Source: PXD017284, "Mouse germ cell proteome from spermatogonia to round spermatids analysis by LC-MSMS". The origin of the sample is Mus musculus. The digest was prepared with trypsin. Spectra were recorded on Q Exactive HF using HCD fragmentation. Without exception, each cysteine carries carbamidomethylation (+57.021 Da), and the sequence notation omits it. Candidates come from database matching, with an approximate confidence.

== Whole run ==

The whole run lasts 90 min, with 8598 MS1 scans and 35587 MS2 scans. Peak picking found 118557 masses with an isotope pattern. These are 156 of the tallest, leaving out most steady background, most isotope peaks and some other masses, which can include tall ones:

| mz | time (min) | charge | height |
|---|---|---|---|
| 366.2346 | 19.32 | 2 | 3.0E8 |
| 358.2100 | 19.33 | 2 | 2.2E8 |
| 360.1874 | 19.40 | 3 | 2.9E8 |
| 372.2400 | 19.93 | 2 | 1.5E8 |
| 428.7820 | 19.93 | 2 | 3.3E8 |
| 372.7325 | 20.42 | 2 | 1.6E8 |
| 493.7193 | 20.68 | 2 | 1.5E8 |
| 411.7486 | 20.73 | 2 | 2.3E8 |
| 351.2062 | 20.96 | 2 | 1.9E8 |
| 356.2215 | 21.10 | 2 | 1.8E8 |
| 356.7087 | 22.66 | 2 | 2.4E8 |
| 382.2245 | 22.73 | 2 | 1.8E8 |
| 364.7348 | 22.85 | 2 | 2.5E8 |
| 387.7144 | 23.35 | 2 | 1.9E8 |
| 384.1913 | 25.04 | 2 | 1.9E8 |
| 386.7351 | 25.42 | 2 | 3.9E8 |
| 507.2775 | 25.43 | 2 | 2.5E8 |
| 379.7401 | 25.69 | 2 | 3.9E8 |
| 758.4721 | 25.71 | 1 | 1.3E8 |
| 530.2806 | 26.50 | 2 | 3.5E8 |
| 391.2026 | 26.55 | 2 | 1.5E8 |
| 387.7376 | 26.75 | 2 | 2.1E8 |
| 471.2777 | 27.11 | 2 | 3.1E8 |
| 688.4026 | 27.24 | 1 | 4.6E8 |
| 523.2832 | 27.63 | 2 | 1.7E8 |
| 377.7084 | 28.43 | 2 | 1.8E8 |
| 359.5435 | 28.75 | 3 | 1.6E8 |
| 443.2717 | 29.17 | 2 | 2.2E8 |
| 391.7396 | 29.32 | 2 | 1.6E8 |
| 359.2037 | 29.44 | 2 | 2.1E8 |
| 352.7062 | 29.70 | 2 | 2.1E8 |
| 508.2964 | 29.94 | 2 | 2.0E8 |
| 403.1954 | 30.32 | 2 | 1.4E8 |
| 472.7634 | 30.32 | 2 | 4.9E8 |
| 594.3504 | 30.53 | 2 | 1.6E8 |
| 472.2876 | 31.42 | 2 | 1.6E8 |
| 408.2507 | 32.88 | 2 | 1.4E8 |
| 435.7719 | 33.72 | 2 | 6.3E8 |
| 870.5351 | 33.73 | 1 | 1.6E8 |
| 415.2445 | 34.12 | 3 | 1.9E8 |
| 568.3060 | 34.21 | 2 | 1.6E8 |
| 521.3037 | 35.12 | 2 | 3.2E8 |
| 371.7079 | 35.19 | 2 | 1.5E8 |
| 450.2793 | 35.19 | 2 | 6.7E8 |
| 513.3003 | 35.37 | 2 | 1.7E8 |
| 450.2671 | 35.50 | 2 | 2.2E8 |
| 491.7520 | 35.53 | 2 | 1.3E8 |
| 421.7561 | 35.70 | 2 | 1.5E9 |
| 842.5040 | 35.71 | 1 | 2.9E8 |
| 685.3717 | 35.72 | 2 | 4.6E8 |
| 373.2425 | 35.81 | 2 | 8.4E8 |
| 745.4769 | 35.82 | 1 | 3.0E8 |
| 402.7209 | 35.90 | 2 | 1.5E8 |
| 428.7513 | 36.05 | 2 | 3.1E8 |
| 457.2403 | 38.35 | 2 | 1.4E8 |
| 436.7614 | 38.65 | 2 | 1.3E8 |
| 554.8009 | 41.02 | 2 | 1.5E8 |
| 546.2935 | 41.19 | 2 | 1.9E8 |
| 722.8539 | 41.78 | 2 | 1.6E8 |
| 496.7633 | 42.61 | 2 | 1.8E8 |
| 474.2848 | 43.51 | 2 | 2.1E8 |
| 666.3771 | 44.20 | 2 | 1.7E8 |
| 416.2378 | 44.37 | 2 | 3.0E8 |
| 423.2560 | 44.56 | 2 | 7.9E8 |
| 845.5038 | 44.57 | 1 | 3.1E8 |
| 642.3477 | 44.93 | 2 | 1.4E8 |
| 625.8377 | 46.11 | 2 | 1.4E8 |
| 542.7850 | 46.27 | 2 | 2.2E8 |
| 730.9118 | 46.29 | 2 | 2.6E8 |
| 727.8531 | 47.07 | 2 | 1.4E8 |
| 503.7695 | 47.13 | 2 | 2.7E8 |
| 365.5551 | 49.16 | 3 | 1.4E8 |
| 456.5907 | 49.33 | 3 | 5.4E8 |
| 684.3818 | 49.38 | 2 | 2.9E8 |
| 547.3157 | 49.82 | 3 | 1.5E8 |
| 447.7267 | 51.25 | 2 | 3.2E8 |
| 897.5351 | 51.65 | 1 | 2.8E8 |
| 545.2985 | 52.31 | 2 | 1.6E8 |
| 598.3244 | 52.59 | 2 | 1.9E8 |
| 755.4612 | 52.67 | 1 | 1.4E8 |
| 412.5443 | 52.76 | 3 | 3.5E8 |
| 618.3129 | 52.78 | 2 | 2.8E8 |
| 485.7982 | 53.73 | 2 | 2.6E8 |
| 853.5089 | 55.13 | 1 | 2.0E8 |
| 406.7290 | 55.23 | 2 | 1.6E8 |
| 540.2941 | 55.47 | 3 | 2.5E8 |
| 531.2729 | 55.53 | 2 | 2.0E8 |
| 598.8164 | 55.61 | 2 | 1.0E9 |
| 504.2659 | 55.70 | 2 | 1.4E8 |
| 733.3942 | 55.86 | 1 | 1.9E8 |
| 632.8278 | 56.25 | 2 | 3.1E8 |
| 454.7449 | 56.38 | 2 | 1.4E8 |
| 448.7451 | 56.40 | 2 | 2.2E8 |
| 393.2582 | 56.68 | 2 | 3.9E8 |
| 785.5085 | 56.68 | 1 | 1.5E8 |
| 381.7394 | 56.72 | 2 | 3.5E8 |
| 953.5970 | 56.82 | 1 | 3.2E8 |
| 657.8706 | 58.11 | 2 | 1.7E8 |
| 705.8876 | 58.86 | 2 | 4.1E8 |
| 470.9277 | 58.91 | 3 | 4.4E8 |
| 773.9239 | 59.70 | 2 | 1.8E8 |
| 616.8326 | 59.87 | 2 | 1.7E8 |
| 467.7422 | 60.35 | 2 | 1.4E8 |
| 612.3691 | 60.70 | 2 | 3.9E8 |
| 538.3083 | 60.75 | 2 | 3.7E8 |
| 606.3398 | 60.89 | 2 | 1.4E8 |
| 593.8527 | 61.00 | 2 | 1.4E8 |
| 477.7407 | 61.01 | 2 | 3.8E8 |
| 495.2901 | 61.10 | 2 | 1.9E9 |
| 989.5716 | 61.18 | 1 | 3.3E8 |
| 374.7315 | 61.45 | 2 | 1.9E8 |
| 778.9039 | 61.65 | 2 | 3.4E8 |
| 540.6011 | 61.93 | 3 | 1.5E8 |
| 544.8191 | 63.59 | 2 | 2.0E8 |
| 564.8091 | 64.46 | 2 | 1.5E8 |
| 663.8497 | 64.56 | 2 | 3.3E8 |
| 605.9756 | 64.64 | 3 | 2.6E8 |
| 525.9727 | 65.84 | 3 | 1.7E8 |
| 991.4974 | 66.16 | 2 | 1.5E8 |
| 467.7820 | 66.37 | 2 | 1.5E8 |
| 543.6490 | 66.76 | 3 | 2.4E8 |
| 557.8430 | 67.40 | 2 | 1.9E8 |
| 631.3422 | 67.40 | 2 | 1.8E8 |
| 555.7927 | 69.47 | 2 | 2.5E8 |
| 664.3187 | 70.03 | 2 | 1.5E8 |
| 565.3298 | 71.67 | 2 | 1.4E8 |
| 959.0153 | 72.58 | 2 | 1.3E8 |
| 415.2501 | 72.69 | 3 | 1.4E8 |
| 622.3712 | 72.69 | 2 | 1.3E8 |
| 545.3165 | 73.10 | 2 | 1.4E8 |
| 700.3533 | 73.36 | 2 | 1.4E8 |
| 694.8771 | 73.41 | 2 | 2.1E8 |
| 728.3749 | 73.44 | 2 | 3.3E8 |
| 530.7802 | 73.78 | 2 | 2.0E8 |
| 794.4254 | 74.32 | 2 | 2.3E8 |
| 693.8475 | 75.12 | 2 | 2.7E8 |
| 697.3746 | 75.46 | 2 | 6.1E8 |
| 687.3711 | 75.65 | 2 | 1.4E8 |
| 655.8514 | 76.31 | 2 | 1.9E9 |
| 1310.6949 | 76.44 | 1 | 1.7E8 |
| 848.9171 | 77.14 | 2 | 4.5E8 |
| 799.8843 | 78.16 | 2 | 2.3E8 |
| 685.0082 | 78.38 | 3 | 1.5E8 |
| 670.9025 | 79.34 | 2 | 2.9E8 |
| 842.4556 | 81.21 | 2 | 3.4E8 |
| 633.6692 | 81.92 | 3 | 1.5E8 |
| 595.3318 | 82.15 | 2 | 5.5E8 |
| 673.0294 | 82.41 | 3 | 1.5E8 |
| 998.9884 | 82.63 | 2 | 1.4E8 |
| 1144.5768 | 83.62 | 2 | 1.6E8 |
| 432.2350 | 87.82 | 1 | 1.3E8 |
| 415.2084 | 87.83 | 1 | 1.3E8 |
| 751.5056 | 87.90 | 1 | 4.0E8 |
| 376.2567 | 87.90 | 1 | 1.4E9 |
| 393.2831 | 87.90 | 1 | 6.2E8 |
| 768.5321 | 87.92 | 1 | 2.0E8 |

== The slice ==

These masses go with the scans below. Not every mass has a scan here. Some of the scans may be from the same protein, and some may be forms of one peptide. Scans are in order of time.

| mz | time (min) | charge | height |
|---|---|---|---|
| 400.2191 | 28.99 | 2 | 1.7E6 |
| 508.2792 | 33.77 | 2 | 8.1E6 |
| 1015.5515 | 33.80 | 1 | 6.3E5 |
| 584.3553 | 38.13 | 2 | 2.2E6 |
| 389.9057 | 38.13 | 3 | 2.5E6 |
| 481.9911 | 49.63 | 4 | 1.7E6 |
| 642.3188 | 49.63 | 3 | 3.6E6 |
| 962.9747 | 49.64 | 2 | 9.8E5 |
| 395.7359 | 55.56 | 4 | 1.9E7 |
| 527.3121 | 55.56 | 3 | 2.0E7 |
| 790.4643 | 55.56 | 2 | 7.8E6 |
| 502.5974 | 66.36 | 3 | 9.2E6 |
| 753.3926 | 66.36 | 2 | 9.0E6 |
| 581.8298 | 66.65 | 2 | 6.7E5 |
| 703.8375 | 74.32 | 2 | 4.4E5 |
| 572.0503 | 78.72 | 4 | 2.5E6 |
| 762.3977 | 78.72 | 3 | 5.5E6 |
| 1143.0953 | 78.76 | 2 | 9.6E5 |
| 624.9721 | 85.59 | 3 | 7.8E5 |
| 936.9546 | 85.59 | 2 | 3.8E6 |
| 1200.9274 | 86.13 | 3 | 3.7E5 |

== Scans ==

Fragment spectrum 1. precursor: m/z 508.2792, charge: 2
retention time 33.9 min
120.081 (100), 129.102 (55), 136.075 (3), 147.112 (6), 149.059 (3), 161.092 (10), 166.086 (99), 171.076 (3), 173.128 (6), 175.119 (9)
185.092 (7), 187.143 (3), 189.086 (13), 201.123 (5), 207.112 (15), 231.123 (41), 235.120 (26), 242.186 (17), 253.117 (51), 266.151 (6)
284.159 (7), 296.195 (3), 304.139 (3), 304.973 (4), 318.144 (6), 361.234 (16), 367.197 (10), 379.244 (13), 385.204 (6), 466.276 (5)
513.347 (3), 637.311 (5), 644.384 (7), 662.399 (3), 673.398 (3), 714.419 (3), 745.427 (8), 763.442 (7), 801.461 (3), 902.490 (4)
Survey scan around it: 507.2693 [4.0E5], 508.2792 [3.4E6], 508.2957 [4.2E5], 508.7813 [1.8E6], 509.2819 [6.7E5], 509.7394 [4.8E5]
Possible identities:
  IKHPSVTSF | 99%
Ion assignments: 120.08 immonium F; 161.09 int(TS-CO); 166.09 y1; 171.08 int(TS-H2O); 173.13 int(VT-CO); 185.09 int(PS); 189.09 int(TS); 201.12 int(VT); 235.12 int(HP); 242.19 b2; 253.12 y2; 266.15 int(PSV-H2O); 284.16 int(PSV); 361.23 b3-H2O; 379.24 b3; 385.20 int(PSVT); 637.31 y6; 644.38 b6-H2O; 662.40 b6; 745.43 b7-H2O; 763.44 b7

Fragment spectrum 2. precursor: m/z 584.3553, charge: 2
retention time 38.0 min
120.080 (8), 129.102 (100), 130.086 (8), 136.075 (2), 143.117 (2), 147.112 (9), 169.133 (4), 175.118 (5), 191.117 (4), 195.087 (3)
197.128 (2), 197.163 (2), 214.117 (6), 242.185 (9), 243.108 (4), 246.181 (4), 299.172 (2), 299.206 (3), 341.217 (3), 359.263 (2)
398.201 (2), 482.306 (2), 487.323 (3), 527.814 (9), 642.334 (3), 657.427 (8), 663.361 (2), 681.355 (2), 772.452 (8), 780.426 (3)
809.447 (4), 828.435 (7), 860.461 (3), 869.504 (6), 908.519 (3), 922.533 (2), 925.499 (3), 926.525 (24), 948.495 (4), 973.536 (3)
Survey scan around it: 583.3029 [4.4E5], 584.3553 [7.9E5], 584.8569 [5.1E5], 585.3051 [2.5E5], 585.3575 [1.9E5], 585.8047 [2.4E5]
Possible identities:
  IKGPN[+0.9840]AVQLVK | 99%
Ion assignments: 129.10 y1-H2O; 130.09 y1-NH3; 147.11 y1; 242.19 b2; 246.18 y2; 299.17 int(AVQ); 299.21 b3; 341.22 int(VQL); 359.26 y3; 398.20 int(KGPN[+0.9840]); 487.32 y4; 527.81 y10 2+; 657.43 y6; 772.45 y7; 809.45 b8; 869.50 y8; 922.53 b9; 926.53 y9

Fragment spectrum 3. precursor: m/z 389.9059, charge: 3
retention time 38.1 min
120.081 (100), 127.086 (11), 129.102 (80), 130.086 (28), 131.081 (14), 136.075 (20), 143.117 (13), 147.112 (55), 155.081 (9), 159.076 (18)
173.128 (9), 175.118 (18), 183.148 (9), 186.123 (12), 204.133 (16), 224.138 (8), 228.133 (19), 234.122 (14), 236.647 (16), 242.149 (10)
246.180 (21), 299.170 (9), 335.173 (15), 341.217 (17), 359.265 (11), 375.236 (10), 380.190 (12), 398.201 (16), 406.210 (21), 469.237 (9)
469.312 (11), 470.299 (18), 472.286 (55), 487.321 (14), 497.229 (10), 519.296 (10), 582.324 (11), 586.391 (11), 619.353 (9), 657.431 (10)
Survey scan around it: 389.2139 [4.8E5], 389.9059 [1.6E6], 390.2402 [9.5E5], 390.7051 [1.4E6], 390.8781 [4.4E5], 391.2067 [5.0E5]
The same neutral mass as scan 2, in a different charge state and at about the same time. Shared peaks include scan 2's y1, y2, y3, y4 and y6.
Possible identities:
  IKGPN[+0.9840]AVQLVK | 90%
Ion assignments: 129.10 y1-H2O; 130.09 y1-NH3; 147.11 y1; 246.18 y2; 299.17 int(AVQ); 341.22 int(VQL); 359.27 y3; 398.20 int(KGPN[+0.9840]); 469.31 y4-H2O; 470.30 y4-NH3; 487.32 y4; 519.30 y10-NH3 2+; 582.32 b6; 586.39 y5; 657.43 y6

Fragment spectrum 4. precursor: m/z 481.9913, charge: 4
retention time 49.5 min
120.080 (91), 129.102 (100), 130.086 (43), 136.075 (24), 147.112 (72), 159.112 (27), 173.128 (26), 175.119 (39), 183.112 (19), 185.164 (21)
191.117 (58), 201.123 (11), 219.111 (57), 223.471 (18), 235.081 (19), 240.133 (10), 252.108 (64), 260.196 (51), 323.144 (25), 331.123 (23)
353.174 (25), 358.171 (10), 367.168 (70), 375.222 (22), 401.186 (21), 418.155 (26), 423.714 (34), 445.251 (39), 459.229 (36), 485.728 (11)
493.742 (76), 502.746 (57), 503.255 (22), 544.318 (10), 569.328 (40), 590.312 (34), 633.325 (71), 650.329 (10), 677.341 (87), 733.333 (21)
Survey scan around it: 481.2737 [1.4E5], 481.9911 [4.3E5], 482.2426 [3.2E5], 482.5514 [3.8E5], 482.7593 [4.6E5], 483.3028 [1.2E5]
Possible identities:
  NHAVSSHIASMLSSQDLK | 99%
Ion assignments: 129.10 y1-H2O; 130.09 y1-NH3; 147.11 y1; 173.13 int(LS-CO); 183.11 int(LS-H2O); 201.12 int(LS); 235.08 b2-NH3; 252.11 b2; 260.20 y2; 323.14 b3; 331.12 int(SQD); 367.17 b7 2+; 375.22 y3; 418.16 int(SSQD); 423.71 b8 2+; 459.23 b9 2+; 493.74 b10-H2O 2+; 502.75 b10 2+; 590.31 y5; 677.34 y6; 733.33 b7

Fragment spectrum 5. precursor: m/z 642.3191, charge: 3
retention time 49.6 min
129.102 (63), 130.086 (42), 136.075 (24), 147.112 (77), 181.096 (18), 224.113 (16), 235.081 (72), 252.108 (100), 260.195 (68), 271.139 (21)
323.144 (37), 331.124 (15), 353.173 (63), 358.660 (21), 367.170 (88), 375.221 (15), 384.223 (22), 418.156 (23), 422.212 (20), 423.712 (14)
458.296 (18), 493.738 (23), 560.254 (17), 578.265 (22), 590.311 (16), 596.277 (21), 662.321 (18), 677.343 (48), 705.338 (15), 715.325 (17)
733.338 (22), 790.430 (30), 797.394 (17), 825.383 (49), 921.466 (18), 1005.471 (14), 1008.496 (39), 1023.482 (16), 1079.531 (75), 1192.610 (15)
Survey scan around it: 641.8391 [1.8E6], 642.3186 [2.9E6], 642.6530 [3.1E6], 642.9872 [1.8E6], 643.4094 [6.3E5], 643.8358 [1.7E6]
The same neutral mass as scan 4, at another charge and at about the same time. Shared peaks include that scan's b7, b7 2+, b8 2+, y1, y2, y3, y5 and y6.
Possible identities:
  NHAVSSHIASMLSSQDLK | 99%
Ion assignments: 129.10 y1-H2O; 130.09 y1-NH3; 147.11 y1; 224.11 a2; 235.08 b2-NH3; 252.11 b2; 260.20 y2; 323.14 b3; 331.12 int(SQD); 358.66 b7-NH3 2+; 367.17 b7 2+; 375.22 y3; 418.16 int(SSQD); 422.21 b4; 423.71 b8 2+; 493.74 b10-H2O 2+; 578.27 b6-H2O; 590.31 y5; 596.28 b6; 677.34 y6; 705.34 a7; 715.33 b7-H2O; 733.34 b7; 790.43 y7; 921.47 y8; 1008.50 y9; 1079.53 y10; 1192.61 y11
Another precursor seems to contribute: RFDVSGYPTLK, 2+, precursor 641.84. Ions: 458.30 y4; 662.32 b6; 825.38 b7; 1023.48 b9

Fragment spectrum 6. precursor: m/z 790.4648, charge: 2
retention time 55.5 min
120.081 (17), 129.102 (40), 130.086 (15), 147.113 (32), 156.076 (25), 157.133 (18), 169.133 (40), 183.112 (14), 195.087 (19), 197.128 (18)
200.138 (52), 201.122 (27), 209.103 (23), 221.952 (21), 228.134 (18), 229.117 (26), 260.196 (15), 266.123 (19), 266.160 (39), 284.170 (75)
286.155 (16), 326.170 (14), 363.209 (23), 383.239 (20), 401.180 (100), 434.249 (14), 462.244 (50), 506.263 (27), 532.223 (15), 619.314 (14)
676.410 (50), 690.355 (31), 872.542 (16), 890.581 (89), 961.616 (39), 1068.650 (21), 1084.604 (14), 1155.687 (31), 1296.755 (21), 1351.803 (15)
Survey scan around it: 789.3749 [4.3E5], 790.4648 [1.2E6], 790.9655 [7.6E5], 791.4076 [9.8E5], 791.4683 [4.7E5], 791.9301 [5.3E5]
Possible identities:
  VEPVGHAPLLALVHK | 99%
Ion assignments: 129.10 y1-H2O; 130.09 y1-NH3; 147.11 y1; 169.13 int(PV-CO); 195.09 int(GH); 197.13 int(PV); 201.12 a2; 209.10 int(HA); 229.12 b2; 266.12 int(GHA); 266.16 y2-H2O; 284.17 y2; 326.17 b3; 383.24 y3; 462.24 int(PVGHA); 619.31 b6; 676.41 y13 2+; 690.36 b7; 890.58 y8; 961.62 y9; 1084.60 b11; 1155.69 y11; 1296.76 b13; 1351.80 y13

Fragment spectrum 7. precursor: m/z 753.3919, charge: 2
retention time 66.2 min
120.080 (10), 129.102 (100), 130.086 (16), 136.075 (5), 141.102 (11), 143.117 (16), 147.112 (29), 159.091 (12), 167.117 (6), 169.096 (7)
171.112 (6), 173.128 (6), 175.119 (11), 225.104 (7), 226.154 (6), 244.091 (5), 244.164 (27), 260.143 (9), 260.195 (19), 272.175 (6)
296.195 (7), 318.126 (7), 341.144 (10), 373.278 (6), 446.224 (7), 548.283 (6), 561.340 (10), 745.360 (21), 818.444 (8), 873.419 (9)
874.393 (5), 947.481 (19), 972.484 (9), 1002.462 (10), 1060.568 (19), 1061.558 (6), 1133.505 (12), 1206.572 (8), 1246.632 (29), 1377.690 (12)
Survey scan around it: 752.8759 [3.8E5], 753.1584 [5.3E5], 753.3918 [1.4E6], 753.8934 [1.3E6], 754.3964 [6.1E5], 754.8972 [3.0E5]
Possible identities:
  KMWLEEQGMILK | 99%
Ion assignments: 129.10 y1-H2O; 130.09 y1-NH3; 147.11 y1; 159.09 immonium W; 260.14 b2; 260.20 y2; 318.13 int(MW); 373.28 y3; 446.22 b3; 561.34 y5; 818.44 y7; 947.48 y8; 1002.46 b8; 1060.57 y9; 1133.51 b9; 1246.63 y10; 1377.69 y11

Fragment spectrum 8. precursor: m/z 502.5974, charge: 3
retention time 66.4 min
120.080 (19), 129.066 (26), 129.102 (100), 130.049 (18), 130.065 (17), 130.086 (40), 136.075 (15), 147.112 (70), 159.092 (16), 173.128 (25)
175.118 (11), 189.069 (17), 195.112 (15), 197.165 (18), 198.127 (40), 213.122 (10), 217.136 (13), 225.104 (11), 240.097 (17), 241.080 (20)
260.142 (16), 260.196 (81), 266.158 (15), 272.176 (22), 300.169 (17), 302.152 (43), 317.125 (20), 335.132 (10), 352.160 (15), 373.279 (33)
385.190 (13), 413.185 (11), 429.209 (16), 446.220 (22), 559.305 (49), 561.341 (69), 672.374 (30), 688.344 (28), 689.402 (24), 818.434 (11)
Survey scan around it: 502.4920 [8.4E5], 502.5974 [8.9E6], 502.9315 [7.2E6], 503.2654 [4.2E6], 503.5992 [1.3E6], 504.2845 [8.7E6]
The same neutral mass as scan 7, in a different charge state and at about the same time. Recurring here: that scan's b2, b3, y1, y2, y3, y5 and y7.
Possible identities:
  KMWLEEQGMILK | 99%
Ion assignments: 129.10 y1-H2O; 130.09 y1-NH3; 147.11 y1; 159.09 immonium W; 189.07 int(GM); 260.14 b2; 260.20 y2; 272.18 int(WL-CO); 300.17 int(WL); 302.15 int(GMI); 317.13 int(QGM); 373.28 y3; 429.21 int(WLE); 446.22 b3; 559.31 b4; 561.34 y5; 672.37 y6-NH3; 688.34 b5; 689.40 y6; 818.43 y7

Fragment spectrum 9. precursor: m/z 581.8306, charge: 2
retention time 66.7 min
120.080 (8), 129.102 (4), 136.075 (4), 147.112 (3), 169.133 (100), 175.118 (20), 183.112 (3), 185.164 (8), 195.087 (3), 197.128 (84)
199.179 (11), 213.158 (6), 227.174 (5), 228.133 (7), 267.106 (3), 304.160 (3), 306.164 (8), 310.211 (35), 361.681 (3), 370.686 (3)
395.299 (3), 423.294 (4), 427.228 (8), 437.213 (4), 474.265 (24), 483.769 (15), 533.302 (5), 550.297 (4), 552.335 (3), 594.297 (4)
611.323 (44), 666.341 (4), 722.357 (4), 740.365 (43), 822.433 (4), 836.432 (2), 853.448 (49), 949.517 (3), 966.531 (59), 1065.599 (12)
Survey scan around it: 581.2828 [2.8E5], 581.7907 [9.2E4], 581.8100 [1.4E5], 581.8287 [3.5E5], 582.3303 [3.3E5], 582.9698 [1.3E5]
Possible identities:
  PVLLEHGLER | 99%
Ion assignments: 169.13 a2; 175.12 y1; 185.16 int(VL-CO); 195.09 int(HG); 197.13 b2; 199.18 int(LL-CO); 213.16 int(VL); 227.17 int(LL); 267.11 int(EH); 304.16 y2; 306.16 y5 2+; 310.21 b3; 361.68 y6-H2O 2+; 370.69 y6 2+; 395.30 a4; 423.29 b4; 427.23 y7 2+; 437.21 int(LEHG); 474.27 y4; 483.77 y8 2+; 533.30 y9 2+; 552.34 b5; 594.30 y5-NH3; 611.32 y5; 722.36 y6-H2O; 740.37 y6; 853.45 y7; 966.53 y8; 1065.60 y9

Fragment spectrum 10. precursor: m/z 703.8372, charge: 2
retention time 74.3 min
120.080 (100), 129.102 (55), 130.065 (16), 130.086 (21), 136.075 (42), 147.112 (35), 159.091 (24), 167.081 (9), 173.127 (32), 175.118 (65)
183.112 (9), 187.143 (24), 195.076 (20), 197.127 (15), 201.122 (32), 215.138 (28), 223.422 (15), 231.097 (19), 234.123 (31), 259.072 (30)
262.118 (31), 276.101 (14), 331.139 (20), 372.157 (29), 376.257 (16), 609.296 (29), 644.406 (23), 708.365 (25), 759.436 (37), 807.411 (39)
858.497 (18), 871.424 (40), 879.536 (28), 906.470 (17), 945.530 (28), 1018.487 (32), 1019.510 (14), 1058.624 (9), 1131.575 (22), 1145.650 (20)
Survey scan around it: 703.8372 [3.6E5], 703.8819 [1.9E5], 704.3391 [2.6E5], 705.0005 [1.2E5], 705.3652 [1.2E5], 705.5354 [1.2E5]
Possible identities:
  QM[+15.9949]LFYVTAFDR | 99%
Ion assignments: 120.08 immonium F; 136.08 immonium Y; 175.12 y1; 259.07 b2-NH3; 276.10 b2; 372.16 b3-NH3; 609.30 y5; 708.37 y6; 871.42 y7; 906.47 b8-CH4SO; 1018.49 y8; 1131.58 y9

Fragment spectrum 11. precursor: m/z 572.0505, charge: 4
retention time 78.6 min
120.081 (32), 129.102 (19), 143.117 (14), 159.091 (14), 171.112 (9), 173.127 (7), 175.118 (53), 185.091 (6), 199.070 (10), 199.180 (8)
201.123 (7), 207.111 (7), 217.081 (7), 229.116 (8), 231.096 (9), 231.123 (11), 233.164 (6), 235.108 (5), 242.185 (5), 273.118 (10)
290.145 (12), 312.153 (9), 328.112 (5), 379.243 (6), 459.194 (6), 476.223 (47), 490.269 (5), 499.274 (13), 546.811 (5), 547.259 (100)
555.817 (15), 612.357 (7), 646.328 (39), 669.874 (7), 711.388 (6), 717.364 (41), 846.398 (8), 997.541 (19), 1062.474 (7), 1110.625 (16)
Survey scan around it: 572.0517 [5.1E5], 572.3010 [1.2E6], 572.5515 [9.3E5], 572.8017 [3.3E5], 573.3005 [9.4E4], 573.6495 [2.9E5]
Possible identities:
  IKHPSVTSFILDTEAVAWDR | 98%
Ion assignments: 120.08 immonium F; 143.12 int(AV-CO); 159.09 immonium W; 171.11 int(AV); 173.13 int(VT-CO); 175.12 y1; 185.09 int(PS); 199.07 int(DT-H2O); 201.12 int(VT); 207.11 int(SF-CO); 217.08 int(DT); 229.12 int(LD); 231.10 int(TE); 235.11 int(SF); 242.19 b2; 273.12 y2-NH3; 290.15 y2; 379.24 b3; 459.19 y3-NH3; 476.22 y3; 490.27 b9-H2O 2+; 499.27 b9 2+; 546.81 b10-H2O 2+; 547.26 y4; 555.82 b10 2+; 612.36 b11 2+; 646.33 y5; 669.87 b12 2+; 711.39 b13-H2O 2+; 717.36 y6; 846.40 y7; 997.54 b9; 1062.47 y9; 1110.63 b10

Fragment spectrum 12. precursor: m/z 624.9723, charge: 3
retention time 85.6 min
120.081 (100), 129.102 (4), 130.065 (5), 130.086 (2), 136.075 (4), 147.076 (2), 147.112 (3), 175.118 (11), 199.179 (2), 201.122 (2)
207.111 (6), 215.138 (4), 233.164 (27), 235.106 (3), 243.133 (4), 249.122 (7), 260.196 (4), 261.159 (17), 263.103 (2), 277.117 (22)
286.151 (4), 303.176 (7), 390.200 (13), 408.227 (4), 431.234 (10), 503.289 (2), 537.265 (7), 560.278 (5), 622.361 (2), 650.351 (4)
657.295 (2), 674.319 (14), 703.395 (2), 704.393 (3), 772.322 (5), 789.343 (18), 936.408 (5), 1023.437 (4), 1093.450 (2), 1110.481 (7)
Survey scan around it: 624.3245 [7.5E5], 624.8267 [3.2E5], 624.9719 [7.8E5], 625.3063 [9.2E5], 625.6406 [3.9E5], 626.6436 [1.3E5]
Possible identities:
  FLFEILSSFDNEQQR | 99%
Ion assignments: 120.08 immonium F; 175.12 y1; 201.12 int(LS); 207.11 int(SF-CO); 215.14 int(EI-CO); 233.16 a2; 235.11 int(SF); 243.13 int(EI); 249.12 int(FE-CO); 261.16 b2; 263.10 int(FD); 277.12 int(FE); 286.15 y2-NH3; 303.18 y2; 390.20 int(LFE); 408.23 b3; 431.23 y3; 537.27 b4; 560.28 y4; 622.36 a5; 650.35 b5; 657.30 y5-NH3; 674.32 y5; 772.32 y6-NH3; 789.34 y6; 936.41 y7; 1023.44 y8; 1093.45 y9-NH3; 1110.48 y9

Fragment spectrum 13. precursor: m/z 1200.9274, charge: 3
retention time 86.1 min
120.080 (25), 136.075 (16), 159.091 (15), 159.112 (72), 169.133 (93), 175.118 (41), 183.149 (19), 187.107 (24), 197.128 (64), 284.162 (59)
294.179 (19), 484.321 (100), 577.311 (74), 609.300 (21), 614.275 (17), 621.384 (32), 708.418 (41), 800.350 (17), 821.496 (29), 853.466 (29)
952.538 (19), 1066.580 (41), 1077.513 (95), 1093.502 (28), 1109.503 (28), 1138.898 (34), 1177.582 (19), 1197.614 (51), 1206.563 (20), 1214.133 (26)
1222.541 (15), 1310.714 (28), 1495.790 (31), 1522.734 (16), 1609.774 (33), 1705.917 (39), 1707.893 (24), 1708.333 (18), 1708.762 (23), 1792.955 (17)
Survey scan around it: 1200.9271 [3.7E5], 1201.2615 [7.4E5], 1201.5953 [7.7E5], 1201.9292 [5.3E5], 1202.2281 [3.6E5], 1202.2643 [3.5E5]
Possible identities:
  SVPVSSGGEGETSPHSLEASPLGQLMNMLSHPVIR | 99%
Ion assignments: 159.11 a2; 169.13 int(VP-CO); 175.12 y1; 187.11 b2; 197.13 int(VP); 284.16 b3; 484.32 y4; 621.38 y5; 708.42 y6; 821.50 y7; 853.47 y15 2+; 952.54 y8; 1066.58 y9; 1138.90 y33 3+; 1197.61 y10; 1214.13 y22 2+; 1310.71 y11; 1495.79 y13; 1522.73 y29 2+; 1609.77 y31 2+; 1705.92 y15; 1792.96 y16

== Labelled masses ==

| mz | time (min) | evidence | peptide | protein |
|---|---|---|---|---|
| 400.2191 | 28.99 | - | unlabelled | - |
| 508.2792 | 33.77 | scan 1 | IKHPSVTSF | Lig1 |
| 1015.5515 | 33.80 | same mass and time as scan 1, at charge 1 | IKHPSVTSF | Lig1 |
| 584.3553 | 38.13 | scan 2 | IKGPN[+0.9840]AVQLVK | Huwe1 |
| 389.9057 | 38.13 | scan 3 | IKGPN[+0.9840]AVQLVK | Huwe1 |
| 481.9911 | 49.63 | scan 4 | NHAVSSHIASMLSSQDLK | Trip12 |
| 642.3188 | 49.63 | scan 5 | NHAVSSHIASMLSSQDLK | Trip12 |
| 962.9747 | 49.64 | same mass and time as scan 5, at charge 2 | NHAVSSHIASMLSSQDLK | Trip12 |
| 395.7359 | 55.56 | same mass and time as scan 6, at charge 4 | VEPVGHAPLLALVHK | Trip12 |
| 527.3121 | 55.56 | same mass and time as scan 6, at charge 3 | VEPVGHAPLLALVHK | Trip12 |
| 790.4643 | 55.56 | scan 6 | VEPVGHAPLLALVHK | Trip12 |
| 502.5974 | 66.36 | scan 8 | KMWLEEQGMILK | Lig1 |
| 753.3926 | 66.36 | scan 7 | KMWLEEQGMILK | Lig1 |
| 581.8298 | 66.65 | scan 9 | PVLLEHGLER | Lig1 |
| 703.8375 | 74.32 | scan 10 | QM[+15.9949]LFYVTAFDR | Trip12 |
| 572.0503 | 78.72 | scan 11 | IKHPSVTSFILDTEAVAWDR | Lig1 |
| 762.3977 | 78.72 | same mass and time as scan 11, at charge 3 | IKHPSVTSFILDTEAVAWDR | Lig1 |
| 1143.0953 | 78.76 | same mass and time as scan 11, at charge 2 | IKHPSVTSFILDTEAVAWDR | Lig1 |
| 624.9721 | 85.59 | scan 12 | FLFEILSSFDNEQQR | Trip12 |
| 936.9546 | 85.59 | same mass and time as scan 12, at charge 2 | FLFEILSSFDNEQQR | Trip12 |
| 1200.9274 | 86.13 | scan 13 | SVPVSSGGEGETSPHSLEASPLGQLMNMLSHPVIR | Huwe1 |

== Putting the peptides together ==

- Scans 1, 7, 8, 9 and 11: 4 peptides of DNA ligase 1 (Lig1, P37913). These scans cover residues 491-502, 516-525 and 606-625 of its 916 residues.
- Scans 2, 3 and 13: 2 peptides of E3 ubiquitin-protein ligase HUWE1 (Huwe1, Q7TMY8). These scans cover residues 1916-1926 and 3411-3445 of its 4377 residues.
- Scans 4, 5, 6, 10 and 12: 4 peptides of E3 ubiquitin-protein ligase TRIP12 (Trip12, G5E870). These scans cover residues 913-930, 1240-1254, 1581-1591 and 1931-1945 of its 2025 residues.